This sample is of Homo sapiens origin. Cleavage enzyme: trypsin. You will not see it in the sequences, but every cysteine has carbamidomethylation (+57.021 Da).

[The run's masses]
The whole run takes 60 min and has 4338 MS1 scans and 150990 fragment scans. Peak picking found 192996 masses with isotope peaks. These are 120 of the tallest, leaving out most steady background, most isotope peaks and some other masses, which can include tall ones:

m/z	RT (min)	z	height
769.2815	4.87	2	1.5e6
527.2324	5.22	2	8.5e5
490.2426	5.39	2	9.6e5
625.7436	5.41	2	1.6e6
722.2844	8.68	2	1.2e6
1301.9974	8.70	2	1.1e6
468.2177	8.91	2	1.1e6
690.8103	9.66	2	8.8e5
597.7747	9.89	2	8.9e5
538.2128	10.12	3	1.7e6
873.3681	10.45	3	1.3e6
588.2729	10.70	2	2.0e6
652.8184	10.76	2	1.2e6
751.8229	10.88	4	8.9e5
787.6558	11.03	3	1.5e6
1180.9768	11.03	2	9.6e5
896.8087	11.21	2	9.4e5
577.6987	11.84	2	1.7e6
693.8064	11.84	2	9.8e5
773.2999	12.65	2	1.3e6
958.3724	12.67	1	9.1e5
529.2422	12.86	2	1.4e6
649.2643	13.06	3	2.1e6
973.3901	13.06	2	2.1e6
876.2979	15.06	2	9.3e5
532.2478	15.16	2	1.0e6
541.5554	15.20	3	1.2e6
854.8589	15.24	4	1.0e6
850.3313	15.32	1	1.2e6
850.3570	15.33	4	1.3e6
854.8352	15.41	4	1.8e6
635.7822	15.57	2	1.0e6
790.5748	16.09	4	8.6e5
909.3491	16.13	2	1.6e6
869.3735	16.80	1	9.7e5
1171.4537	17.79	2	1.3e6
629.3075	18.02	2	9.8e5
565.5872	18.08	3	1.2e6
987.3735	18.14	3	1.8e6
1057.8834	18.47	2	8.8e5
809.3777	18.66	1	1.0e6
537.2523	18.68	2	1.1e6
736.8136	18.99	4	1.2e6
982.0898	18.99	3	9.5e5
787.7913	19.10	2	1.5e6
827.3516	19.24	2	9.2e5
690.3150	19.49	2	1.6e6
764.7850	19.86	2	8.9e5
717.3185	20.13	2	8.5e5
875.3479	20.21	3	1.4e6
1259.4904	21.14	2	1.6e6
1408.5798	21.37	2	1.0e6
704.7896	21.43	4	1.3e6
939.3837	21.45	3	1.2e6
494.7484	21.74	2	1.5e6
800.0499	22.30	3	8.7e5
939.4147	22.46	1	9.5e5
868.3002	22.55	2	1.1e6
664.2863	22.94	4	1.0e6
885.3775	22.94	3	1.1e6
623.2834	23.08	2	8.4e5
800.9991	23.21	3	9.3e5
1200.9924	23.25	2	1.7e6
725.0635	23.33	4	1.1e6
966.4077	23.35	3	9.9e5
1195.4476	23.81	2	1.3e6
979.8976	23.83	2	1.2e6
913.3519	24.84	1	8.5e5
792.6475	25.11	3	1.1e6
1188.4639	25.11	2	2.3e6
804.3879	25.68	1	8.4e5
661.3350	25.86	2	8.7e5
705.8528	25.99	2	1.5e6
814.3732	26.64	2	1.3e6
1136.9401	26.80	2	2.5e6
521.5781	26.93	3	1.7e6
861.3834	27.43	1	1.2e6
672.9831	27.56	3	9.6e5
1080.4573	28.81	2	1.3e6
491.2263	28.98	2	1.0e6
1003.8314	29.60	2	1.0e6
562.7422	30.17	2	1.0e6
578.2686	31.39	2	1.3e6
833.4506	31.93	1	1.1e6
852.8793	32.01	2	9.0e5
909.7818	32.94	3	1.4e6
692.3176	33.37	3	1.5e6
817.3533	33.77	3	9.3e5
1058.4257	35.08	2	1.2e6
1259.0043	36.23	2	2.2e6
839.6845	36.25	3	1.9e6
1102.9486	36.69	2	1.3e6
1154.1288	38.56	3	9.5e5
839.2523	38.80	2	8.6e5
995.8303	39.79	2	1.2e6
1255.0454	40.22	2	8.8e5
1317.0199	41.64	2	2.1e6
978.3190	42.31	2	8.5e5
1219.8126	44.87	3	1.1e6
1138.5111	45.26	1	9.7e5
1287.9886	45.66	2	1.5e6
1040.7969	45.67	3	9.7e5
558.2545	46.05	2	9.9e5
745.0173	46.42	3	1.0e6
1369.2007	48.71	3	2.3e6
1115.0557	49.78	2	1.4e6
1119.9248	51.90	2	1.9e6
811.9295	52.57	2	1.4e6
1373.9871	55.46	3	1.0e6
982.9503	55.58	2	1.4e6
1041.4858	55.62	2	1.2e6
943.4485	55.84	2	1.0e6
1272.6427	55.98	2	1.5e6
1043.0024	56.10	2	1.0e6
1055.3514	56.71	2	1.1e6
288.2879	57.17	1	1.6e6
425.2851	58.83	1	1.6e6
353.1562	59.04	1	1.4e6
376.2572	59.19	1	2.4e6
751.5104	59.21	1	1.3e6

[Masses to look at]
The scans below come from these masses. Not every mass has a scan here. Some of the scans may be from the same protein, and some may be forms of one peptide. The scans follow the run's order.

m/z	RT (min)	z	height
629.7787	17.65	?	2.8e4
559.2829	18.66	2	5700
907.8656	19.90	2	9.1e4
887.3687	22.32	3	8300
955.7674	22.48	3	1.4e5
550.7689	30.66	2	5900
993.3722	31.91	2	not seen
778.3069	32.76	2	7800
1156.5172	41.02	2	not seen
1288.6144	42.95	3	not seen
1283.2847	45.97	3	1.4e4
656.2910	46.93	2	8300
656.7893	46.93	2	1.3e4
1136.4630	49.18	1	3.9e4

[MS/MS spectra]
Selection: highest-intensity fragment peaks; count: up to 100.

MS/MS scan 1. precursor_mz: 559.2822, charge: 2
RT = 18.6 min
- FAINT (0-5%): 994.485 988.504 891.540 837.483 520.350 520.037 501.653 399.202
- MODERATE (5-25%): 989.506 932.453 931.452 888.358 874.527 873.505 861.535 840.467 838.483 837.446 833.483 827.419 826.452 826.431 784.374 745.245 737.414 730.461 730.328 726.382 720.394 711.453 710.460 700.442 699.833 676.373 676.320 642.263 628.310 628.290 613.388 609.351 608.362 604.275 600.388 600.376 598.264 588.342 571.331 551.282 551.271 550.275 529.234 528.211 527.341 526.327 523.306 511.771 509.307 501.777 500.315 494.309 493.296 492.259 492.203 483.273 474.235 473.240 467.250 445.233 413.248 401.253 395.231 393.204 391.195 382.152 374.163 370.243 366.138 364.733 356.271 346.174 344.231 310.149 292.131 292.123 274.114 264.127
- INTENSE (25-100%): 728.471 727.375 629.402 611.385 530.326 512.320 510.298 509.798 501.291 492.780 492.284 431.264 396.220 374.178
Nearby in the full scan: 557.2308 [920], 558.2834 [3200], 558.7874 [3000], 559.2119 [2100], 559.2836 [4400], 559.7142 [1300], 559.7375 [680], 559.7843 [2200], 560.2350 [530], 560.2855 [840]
Peak labels: y4 at 529.234; y5 at 628.310; y6 at 727.375; y7 at 826.452; y8 at 989.506; b2 at 292.131; b3 at 391.195; b6 at 676.373; y3-98 at 344.231; y4-98 at 431.264; y5-98 at 530.326; y6-98 at 629.402; y7-98 at 728.471; y7-98^2 at 364.733; y8-98 at 891.540; b2-18 at 274.114; b3-17 at 374.178; b4-17 at 473.240; b5-18 at 571.331; parent-98^2 at 510.298; parent-18^2 at 550.275
Rank 1: QYVVVSS(ph)KK (fairly confident); QYVVVS(ph)SKK (doubtful)
Protein: Rho-associated protein kinase 1 (ROCK1, Q13464)

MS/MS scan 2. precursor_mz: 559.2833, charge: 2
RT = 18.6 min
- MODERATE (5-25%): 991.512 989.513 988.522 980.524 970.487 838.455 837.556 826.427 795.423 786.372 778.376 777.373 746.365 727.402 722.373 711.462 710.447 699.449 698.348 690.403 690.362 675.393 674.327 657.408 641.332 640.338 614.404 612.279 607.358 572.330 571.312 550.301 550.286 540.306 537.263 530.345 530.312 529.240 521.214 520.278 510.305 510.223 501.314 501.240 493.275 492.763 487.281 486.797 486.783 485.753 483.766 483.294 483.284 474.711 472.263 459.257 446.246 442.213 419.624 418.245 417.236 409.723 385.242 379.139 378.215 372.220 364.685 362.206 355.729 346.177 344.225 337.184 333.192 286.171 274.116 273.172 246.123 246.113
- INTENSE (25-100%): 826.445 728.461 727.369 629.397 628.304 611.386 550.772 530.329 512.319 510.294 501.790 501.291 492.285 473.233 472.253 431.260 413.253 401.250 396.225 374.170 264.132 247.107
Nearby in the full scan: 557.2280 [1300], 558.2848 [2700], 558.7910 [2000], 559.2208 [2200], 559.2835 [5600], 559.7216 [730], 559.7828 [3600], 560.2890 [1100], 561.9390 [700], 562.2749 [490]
The same precursor as scan 1 and at about the same time. Shared peaks include that scan's y4, y5, y6, y7 and y8.
Peak labels: y3 at 442.213; y4 at 529.240; y5 at 628.304; y6 at 727.369; y7 at 826.445; y8 at 989.513; y3-98 at 344.225; y4-98 at 431.260; y5-98 at 530.329; y6-98 at 629.397; y7-98 at 728.461; b2-18 at 274.116; b3-17 at 374.170; b4-18 at 472.253; b4-17 at 473.233; a2 at 264.132; parent-98^2 at 510.294; parent-18^2 at 550.286; parent-17^2 at 550.772; internal YVV at 362.206; internal VVVS at 385.242
Rank 1: QYVVVSS(ph)KK (fairly confident); QYVVVS(ph)SKK (doubtful)
Protein: Rho-associated protein kinase 1 (ROCK1, Q13464)

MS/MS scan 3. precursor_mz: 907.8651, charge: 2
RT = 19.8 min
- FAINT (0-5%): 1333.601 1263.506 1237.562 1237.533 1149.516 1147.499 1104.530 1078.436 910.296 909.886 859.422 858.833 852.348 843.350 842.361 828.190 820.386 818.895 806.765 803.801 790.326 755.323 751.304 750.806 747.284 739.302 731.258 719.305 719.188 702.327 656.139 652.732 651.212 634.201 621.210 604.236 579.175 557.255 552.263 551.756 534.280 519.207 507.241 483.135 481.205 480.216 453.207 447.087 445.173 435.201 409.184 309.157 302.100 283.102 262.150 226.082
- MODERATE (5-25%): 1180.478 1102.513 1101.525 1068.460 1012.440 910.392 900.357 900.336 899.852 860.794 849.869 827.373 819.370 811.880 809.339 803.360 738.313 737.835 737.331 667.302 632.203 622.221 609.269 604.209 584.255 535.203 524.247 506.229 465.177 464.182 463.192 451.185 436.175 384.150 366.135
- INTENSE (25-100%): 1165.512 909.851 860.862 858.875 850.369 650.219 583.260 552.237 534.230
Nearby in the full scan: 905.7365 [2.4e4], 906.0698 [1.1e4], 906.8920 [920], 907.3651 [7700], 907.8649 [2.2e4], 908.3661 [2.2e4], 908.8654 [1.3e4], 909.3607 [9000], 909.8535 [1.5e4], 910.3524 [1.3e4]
Peak labels: y2 at 262.150; y3 at 409.184; y4 at 480.216; y5 at 609.269; y6 at 738.313; y7 at 809.339; y8 at 910.392; y9^2 at 506.229; y10 at 1068.460; y11 at 1165.512; y11^2 at 583.260; y13 at 1333.601; y13^2 at 667.302; y14^2 at 750.806; y16^2 at 843.350; b5 at 579.175; b6 at 650.219; b7 at 747.284; y4-17 at 463.192; y11-18 at 1147.499; y15-98^2 at 737.331; b2-18 at 226.082; b4-98 at 384.150; b5-98 at 481.205; b6-98 at 552.237; b6-18 at 632.203; b13-98 at 1237.533; a6 at 622.221; parent-98^2 at 858.875; internal PGTTAE at 557.255; y15-98^2 isotope at 737.835; y14^2 isotope at 751.304
Rank 1: ENAS(ph)PAPGTTAEEAM(ox)SR (confident)
Protein: Large proline-rich protein BAG6 (BAG6, P46379)

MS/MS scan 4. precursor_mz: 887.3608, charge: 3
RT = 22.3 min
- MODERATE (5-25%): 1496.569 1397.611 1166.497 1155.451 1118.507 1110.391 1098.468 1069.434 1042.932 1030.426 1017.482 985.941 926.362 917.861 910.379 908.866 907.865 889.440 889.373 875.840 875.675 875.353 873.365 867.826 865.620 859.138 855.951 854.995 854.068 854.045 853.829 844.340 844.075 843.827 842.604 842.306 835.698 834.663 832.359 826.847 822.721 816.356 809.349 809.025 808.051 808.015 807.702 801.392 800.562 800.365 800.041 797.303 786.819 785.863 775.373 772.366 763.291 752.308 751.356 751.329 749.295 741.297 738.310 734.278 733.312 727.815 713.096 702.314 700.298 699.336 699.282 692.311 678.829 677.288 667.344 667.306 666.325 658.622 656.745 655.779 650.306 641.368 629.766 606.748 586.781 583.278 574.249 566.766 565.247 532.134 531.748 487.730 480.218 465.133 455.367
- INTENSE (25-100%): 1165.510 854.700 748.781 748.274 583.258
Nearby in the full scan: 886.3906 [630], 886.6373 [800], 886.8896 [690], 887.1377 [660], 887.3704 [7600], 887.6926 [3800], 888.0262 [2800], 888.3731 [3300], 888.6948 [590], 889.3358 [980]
Compared with scan 3, this peptide measures about 845.34 Da heavier. Recurring here: scan 3's y4, y6, y7, y8, y11, y11^2 and y13^2.
Peak labels: y4 at 480.218; y6 at 738.310; y7 at 809.349; y8 at 910.379; y11 at 1165.510; y11^2 at 583.258; y13^2 at 667.306; y17^2 at 907.865; y20^2 at 1098.468; y22^3 at 808.015; b4 at 465.133; b13^2 at 748.274; b16^2 at 875.840; b17^2 at 926.362; y11-18^2 at 574.249; b10-98^2 at 531.748; b13-98 at 1397.611; b13-98^2 at 699.282; b16-98^2 at 826.847; b17-17^2 at 917.861; parent-98^3 at 854.700; b13^2 isotope at 748.781
Rank 1: AS(ph)PEPQRENAS(ph)PAPGTTAEEAM(ox)SR (fairly confident)
Protein: Large proline-rich protein BAG6 (BAG6, P46379)

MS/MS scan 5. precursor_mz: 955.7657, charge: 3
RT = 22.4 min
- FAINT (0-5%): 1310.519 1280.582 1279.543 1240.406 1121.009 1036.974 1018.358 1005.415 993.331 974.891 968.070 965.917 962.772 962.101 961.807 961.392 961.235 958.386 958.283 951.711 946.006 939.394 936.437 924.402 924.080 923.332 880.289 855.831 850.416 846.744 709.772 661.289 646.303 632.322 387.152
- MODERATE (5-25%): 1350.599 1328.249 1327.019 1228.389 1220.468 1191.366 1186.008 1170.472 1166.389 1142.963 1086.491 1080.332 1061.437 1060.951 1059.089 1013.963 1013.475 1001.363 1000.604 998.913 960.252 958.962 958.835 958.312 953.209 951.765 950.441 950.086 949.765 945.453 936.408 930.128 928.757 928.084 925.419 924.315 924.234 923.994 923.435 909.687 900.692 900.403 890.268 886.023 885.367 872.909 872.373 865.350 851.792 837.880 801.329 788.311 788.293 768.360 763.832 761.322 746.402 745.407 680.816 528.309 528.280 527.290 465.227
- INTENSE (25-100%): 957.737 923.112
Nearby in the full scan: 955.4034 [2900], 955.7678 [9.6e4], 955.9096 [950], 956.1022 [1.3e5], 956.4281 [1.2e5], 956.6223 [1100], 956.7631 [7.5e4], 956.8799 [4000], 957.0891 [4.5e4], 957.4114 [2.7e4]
Peak labels: y5 at 527.290; y9 at 865.350; y24^2 at 1060.951; y26^2 at 1186.008; b6 at 632.322; b7 at 745.407; b25^2 at 1086.491; b19-17^2 at 837.880; b20-18^2 at 872.909; b21-18^2 at 923.435; b26-98^2 at 1121.009; parent-98^3 at 923.112; parent-18^3 at 949.765; parent-17^3 at 950.086
Rank 1: APPQTHLPSGASSGTGSASATHGGGS(ph)PPGTR (tentative)
Protein: Large proline-rich protein BAG6 (BAG6, P46379), if the peptide is right

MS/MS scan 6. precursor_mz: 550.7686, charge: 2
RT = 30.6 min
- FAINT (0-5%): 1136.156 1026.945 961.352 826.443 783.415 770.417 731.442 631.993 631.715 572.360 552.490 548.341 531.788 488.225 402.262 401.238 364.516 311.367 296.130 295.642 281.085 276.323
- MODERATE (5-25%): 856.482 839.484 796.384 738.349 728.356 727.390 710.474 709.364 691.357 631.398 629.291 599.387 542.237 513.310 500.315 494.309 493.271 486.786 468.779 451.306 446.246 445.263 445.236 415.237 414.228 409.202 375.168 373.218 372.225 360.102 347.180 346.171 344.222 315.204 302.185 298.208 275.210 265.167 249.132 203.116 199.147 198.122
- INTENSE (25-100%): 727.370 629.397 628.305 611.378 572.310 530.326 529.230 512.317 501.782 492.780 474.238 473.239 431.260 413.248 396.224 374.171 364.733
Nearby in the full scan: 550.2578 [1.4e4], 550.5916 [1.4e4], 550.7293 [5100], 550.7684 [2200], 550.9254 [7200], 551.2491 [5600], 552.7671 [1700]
Compared with scan 1, the neutral mass is about 17.03 Da lighter. The peaks in common include that scan's y4, y5, y6 and y7. Shifted by that mass: scan 1's b3 to 374.171.
Peak labels: y2 at 275.210; y4 at 529.230; y5 at 628.305; y6 at 727.370; y7 at 826.443; b3 at 374.171; b4 at 473.239; b5 at 572.310; y3-98 at 344.222; y4-98 at 431.260; y5-98 at 530.326; y6-98 at 629.397; y6-18 at 709.364; y6-98^2 at 315.204; y7-98^2 at 364.733; b7-98 at 728.356; a3 at 346.171; parent-98^2 at 501.782
Rank 1: (pyro)-QYVVVSS(ph)KK (fairly confident)
Protein: Rho-associated protein kinase 1 (ROCK1, Q13464)

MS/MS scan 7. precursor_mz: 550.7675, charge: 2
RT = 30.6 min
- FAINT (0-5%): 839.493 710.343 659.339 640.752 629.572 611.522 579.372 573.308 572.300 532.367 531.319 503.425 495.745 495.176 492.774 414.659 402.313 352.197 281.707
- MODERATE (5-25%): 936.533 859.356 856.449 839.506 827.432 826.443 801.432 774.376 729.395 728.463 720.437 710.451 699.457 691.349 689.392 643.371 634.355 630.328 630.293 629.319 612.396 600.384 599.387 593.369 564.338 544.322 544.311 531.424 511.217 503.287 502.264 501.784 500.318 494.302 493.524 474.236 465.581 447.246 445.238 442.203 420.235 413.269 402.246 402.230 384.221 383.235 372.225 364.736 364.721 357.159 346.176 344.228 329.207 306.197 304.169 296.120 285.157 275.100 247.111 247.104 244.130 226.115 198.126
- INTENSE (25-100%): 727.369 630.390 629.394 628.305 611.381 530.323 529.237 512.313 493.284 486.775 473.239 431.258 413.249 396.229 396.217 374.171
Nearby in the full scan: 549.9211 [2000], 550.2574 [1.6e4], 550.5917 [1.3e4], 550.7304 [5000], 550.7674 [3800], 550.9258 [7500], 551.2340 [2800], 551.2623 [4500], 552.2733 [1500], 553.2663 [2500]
Same precursor as scan 6 and at about the same time. Shared peaks include that scan's b3, b4, b5, y4, y5, y6 and y7.
Peak labels: y3 at 442.203; y4 at 529.237; y5 at 628.305; y6 at 727.369; y7 at 826.443; b2 at 275.100; b3 at 374.171; b4 at 473.239; b5 at 572.300; b6 at 659.339; y3-98 at 344.228; y4-98 at 431.258; y5-98 at 530.323; y6-98 at 629.394; y6-17 at 710.343; y7-98 at 728.463; y7-98^2 at 364.736; b8-98 at 856.449; a2 at 247.104; a3 at 346.176; a5 at 544.311; parent-98^2 at 501.784
Rank 1: (pyro)-QYVVVSS(ph)KK (confident)
Protein: Rho-associated protein kinase 1 (ROCK1, Q13464)

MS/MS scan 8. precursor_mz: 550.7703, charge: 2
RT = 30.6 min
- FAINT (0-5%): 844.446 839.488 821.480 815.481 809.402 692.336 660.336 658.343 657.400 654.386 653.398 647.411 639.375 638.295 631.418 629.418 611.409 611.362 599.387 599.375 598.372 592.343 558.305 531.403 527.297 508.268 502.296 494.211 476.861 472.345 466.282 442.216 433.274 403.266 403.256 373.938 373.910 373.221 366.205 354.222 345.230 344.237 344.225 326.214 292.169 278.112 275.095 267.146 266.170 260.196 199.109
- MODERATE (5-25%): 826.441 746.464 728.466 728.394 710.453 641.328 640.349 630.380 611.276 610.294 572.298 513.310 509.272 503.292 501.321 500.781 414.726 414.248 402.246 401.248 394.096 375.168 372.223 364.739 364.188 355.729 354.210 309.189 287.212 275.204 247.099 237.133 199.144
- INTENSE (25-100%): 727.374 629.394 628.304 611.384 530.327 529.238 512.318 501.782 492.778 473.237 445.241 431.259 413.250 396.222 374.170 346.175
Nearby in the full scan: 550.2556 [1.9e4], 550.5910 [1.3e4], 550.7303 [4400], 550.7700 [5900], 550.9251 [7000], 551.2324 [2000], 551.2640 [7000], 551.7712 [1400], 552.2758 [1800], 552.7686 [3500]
The same precursor as scan 6 and at about the same time. The peaks in common include that scan's b3, b4, b5, y2, y4, y5, y6 and y7.
Peak labels: y2 at 275.204; y4 at 529.238; y5 at 628.304; y6 at 727.374; y6^2 at 364.188; y7 at 826.441; b3 at 374.170; b4 at 473.237; b5 at 572.298; y3-98 at 344.225; y4-98 at 431.259; y5-98 at 530.327; y5-18 at 610.294; y5-17 at 611.276; y6-98 at 629.394; y7-98 at 728.466; y7-17 at 809.402; y7-98^2 at 364.739; b6-18 at 641.328; a3 at 346.175; a4 at 445.241; parent-98^2 at 501.782; internal VV at 199.144
Rank 1: (pyro)-QYVVVSS(ph)KK (fairly confident); (pyro)-QYVVVS(ph)SKK (doubtful)
Protein: Rho-associated protein kinase 1 (ROCK1, Q13464)

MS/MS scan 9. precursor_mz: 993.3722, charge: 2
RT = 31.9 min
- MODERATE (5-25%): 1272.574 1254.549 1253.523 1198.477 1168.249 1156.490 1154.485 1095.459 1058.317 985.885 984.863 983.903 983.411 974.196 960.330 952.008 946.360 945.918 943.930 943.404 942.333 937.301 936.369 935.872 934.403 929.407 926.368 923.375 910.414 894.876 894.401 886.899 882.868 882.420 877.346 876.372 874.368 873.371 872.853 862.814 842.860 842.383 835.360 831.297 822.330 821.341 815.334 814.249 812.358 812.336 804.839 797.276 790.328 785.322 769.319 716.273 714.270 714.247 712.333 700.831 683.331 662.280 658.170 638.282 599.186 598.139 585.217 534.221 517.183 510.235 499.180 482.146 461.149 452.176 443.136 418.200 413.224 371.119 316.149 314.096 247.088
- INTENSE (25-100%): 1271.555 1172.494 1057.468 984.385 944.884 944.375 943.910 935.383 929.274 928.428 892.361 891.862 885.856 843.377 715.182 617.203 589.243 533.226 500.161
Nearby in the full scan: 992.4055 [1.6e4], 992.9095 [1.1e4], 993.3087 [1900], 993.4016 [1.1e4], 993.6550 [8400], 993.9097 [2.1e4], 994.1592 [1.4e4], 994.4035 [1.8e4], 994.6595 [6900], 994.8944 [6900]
Peak labels: y8 at 1057.468; y9 at 1172.494; y15^2 at 936.369; b8 at 814.249; b9 at 929.274; y7-17 at 943.404; y9-18 at 1154.485; b8-98 at 716.273; b9-98 at 831.297; b12-98 at 1156.490; parent-98^2 at 944.375; parent-18^2 at 984.385; parent-17^2 at 984.863; parent-98^2 isotope at 944.884
Rank 1: GGSDDS(ph)SKDPIDVNY(ph)EK (tentative); GGSDDSS(ph)KDPIDVNY(ph)EK (doubtful); GGS(ph)DDSSKDPIDVNY(ph)EK (doubtful)
Protein: Poly [ADP-ribose] polymerase 1 (PARP1, P09874)

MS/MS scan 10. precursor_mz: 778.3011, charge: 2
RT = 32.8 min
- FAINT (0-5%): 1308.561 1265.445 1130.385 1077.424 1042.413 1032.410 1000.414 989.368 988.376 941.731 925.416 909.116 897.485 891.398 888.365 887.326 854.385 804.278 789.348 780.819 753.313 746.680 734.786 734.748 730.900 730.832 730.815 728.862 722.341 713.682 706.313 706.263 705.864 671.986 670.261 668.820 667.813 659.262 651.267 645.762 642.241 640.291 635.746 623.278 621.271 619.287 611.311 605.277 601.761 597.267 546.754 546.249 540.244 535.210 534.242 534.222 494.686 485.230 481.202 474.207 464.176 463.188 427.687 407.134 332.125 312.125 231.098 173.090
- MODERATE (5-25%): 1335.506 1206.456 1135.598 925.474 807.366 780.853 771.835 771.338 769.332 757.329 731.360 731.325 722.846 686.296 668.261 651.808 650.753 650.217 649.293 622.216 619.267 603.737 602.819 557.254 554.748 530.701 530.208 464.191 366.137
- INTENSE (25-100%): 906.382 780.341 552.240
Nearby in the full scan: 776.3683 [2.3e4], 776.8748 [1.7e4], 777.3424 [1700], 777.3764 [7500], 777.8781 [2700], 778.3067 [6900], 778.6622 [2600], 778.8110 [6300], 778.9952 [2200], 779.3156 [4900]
Against scan 3, the neutral mass is about 259.13 Da lighter. Recurring here: that scan's b6. Moved by the same mass: scan 3's y8 to 651.267 (y6 here), y11 to 906.382 (y9 here).
Peak labels: y6 at 651.267; y9 at 906.382; b6 at 650.217; b8 at 804.278; b11 at 1077.424; b12 at 1206.456; b13 at 1335.506; y3-18 at 332.125; y9-18 at 888.365; b5-98 at 481.202; b6-98 at 552.240; b7-98 at 649.293; b8-98 at 706.313; b9-98 at 807.366; b9-18 at 887.326; b10-18 at 988.376; b10-17 at 989.368; b14-98 at 1308.561; internal AS(ph)PA at 407.134; internal PGTTAE at 557.254
Rank 1: ENAS(ph)PAPGTTAEEAM (confident)
Protein: Large proline-rich protein BAG6 (BAG6, P46379)

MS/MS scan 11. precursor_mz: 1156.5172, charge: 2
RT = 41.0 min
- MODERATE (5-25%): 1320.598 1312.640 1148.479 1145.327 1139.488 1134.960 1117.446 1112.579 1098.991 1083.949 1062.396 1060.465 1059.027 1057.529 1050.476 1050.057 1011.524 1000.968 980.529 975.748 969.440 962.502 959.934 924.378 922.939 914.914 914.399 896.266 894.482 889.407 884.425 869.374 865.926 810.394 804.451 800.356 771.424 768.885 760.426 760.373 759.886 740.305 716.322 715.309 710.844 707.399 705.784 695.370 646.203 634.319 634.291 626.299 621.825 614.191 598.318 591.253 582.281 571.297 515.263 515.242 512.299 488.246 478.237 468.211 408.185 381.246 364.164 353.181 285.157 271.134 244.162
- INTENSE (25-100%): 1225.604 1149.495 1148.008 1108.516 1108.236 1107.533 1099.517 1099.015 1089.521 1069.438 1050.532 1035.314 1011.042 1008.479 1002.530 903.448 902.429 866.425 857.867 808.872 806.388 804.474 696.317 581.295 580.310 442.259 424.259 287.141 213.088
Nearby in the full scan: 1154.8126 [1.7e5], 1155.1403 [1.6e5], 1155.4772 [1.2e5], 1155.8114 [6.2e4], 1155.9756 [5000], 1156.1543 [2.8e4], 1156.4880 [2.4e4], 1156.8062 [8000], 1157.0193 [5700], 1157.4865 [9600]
Peak labels: y2 at 244.162; y4 at 442.259; y8 at 902.429; y9 at 1069.438; y15^2 at 857.867; y16^2 at 914.399; b6 at 598.318; b7 at 695.370; b9 at 894.482; y4-18 at 424.259; y5-18 at 591.253; y7-98 at 707.399; y8-98 at 804.451; y8-18 at 884.425; y12-98 at 1320.598; y13-98^2 at 696.317; y15-98^2 at 808.872; y17-98^2 at 922.939; b4-17 at 353.181; b5-17 at 468.211; b6-18 at 580.310; b6-17 at 581.295; b8-17 at 806.388; b12-18 at 1225.604; b13-98 at 1312.640; parent-98^2 at 1107.533; parent-17^2 at 1148.008; internal PHDS(ph)P at 614.191
Rank 1: QALGDIPQAPHDS(ph)PPVS(ph)PTPK (confident)
Protein: Rho guanine nucleotide exchange factor 25 (ARHGEF25, Q86VW2)

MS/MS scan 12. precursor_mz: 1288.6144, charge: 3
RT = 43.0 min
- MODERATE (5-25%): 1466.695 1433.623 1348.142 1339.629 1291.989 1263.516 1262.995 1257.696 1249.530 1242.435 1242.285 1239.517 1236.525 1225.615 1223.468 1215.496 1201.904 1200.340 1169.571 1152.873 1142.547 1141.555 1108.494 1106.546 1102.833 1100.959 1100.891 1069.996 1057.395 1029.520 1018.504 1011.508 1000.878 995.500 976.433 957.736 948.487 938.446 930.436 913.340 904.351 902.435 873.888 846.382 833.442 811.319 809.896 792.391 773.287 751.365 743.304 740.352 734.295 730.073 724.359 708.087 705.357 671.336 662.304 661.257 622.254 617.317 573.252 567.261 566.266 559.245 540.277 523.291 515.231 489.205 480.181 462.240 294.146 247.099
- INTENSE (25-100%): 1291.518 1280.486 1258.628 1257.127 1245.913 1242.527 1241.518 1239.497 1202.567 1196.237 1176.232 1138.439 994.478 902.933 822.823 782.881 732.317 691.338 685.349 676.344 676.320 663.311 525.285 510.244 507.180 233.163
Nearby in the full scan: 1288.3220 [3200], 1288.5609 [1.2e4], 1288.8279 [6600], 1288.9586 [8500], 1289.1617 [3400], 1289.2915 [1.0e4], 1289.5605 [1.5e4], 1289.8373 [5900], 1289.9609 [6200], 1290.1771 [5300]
Peak labels: y2 at 294.146; y6 at 705.357; y7 at 833.442; y8 at 948.487; y10 at 1106.546; y13^2 at 676.320; y15^2 at 782.881; y18^2 at 902.435; b6 at 685.349; b10 at 1029.520; y16-17^2 at 809.896; b10-18 at 1011.508; a2 at 233.163; y18^2 isotope at 902.933
Rank 1: IFPPETSASVAAT(ph)PPPSTASAPAAVNSSASADKPLSNM(ox)K (leaning); IFPPETSASVAATPPPSTAS(ph)APAAVNSSASADKPLSNM(ox)K (doubtful)
Protein: Poly [ADP-ribose] polymerase 1 (PARP1, P09874), if the peptide is right

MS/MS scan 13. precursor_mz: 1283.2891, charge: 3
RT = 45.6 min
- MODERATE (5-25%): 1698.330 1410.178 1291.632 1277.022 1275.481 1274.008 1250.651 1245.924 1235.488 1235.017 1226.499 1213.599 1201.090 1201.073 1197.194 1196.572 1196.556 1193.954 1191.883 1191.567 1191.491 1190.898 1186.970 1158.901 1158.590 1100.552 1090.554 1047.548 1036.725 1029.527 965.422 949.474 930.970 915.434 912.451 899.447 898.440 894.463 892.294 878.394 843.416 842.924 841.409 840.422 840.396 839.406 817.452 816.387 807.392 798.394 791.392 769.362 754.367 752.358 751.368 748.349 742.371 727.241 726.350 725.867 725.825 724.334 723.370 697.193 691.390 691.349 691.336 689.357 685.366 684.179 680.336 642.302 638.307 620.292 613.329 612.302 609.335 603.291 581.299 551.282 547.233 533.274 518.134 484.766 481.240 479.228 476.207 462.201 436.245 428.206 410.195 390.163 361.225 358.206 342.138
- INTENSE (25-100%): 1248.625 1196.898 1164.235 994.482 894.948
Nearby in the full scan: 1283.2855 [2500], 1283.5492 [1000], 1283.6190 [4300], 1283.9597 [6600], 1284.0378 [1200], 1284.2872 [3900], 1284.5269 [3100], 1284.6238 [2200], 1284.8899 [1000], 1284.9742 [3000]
Peak labels: y4 at 479.228; y6 at 689.357; y7 at 817.452; y10 at 1090.554; y11^2 at 581.299; y12 at 1248.625; y18^2 at 894.463; y29^2 at 1410.178; y37^3 at 1196.572; b3 at 358.206; b6 at 685.366; b8 at 843.416; b10 at 1029.527; b11 at 1100.552; y4-17 at 462.201; y25-17^2 at 1191.567; b7-18 at 754.367; b9-18 at 912.451; parent-98^3 at 1250.651; internal PPPSTA at 551.282
Rank 1: IFPPETSASVAAT(ph)PPPSTASAPAAVNSSASADKPLSNMK (tentative); IFPPETSASVAATPPPSTAS(ph)APAAVNSSASADKPLSNMK (doubtful); IFPPETSASVAATPPPS(ph)TASAPAAVNSSASADKPLSNMK (doubtful); IFPPETSASVAATPPPST(ph)ASAPAAVNSSASADKPLSNMK (doubtful)
Protein: Poly [ADP-ribose] polymerase 1 (PARP1, P09874)

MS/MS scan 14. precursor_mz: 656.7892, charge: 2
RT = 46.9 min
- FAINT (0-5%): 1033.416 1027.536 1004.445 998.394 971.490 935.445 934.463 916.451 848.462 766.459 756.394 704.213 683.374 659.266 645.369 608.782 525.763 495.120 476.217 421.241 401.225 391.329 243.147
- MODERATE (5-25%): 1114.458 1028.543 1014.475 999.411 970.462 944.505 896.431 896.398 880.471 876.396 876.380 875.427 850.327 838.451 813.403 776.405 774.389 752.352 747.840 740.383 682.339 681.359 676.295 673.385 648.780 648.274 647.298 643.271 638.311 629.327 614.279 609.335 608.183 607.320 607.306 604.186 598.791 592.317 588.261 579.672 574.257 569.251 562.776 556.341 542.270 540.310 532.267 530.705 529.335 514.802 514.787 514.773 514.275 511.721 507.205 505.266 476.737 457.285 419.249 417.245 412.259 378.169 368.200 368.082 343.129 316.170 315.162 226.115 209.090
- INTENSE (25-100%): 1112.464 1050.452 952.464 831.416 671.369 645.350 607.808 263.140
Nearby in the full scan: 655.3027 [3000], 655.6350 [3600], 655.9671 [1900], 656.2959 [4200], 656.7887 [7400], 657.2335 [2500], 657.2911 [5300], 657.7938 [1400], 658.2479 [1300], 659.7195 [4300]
Peak labels: y3 at 417.245; y4 at 532.267; y5 at 645.350; y6 at 774.389; y7 at 831.416; y8 at 944.505; b3 at 368.082; y6-18 at 756.394; y7-18 at 813.403; y9-98 at 1027.536; y9-98^2 at 514.275; b6-98 at 569.251; b7-98 at 682.339; parent-98^2 at 607.306; parent-18^2 at 647.298; y9-98^2 isotope at 514.773; parent-98^2 isotope at 607.808; y9-98 isotope at 1028.543
Rank 1: ADT(ph)LGELDLER isolated at M+1 (confident)
Protein: Acyl-coenzyme A thioesterase 1 (ACOT1, Q86TX2) (or a close relative)

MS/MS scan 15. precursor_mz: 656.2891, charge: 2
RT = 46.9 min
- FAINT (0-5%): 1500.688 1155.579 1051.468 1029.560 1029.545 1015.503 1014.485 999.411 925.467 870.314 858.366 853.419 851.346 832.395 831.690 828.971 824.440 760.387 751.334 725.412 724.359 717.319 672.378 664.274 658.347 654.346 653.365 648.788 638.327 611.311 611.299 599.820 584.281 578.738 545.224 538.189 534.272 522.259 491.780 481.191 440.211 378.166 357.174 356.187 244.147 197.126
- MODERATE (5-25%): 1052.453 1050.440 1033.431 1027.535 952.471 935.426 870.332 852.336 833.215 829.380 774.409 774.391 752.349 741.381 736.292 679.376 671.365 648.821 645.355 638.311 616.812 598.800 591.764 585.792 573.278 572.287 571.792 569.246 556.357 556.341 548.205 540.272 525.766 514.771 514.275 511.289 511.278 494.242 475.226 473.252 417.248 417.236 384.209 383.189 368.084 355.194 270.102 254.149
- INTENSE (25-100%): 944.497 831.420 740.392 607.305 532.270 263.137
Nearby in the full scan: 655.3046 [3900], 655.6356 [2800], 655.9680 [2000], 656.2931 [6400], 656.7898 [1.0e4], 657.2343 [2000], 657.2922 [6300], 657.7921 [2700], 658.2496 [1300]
Peak labels: y3 at 417.248; y4 at 532.270; y5 at 645.355; y6 at 774.391; y7 at 831.420; y8 at 944.497; b3 at 368.084; b5 at 538.189; y9-98 at 1027.535; y9-98^2 at 514.275; y10-98^2 at 571.792; b4-98 at 383.189; b5-98 at 440.211; b6-98 at 569.246; parent-98^2 at 607.305
Rank 1: ADT(ph)LGELDLER (confident)
Protein: Acyl-coenzyme A thioesterase 1 (ACOT1, Q86TX2) (or a close relative)

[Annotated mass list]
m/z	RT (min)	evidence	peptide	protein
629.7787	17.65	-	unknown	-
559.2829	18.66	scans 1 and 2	QYVVVSS(ph)KK (site uncertain)	ROCK1
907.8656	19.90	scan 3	ENAS(ph)PAPGTTAEEAM(ox)SR	BAG6
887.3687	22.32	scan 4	AS(ph)PEPQRENAS(ph)PAPGTTAEEAM(ox)SR	BAG6
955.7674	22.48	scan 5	APPQTHLPSGASSGTGSASATHGGGS(ph)PPGTR (only a guess)	BAG6, if the peptide is right
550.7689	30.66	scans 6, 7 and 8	(pyro)-QYVVVSS(ph)KK	ROCK1
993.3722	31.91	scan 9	GGSDDS(ph)SKDPIDVNY(ph)EK (site uncertain)	PARP1
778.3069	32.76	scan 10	ENAS(ph)PAPGTTAEEAM	BAG6
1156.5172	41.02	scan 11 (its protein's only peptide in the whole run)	QALGDIPQAPHDS(ph)PPVS(ph)PTPK	ARHGEF25 (rests on one peptide)
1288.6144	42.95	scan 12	IFPPETSASVAAT(ph)PPPSTASAPAAVNSSASADKPLSNM(ox)K (uncertain)	PARP1, if the peptide is right
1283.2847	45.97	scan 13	IFPPETSASVAAT(ph)PPPSTASAPAAVNSSASADKPLSNMK (site uncertain)	PARP1
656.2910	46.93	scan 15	ADT(ph)LGELDLER	ACOT1 (or a close relative)
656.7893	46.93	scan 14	ADT(ph)LGELDLER isolated at M+1	ACOT1 (or a close relative)
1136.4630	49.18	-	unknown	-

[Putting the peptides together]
- Scans 3, 4 and 10: 3 peptides of Large proline-rich protein BAG6 (BAG6, P46379). These scans cover residues 963-986 of its 1132 residues. Scan 5 may belong here too.
- Scans 9 and 13: 2 peptides of Poly [ADP-ribose] polymerase 1 (PARP1, P09874). These scans cover residues 356-394 and 780-796 of its 1014 residues. Scan 12 may belong here too.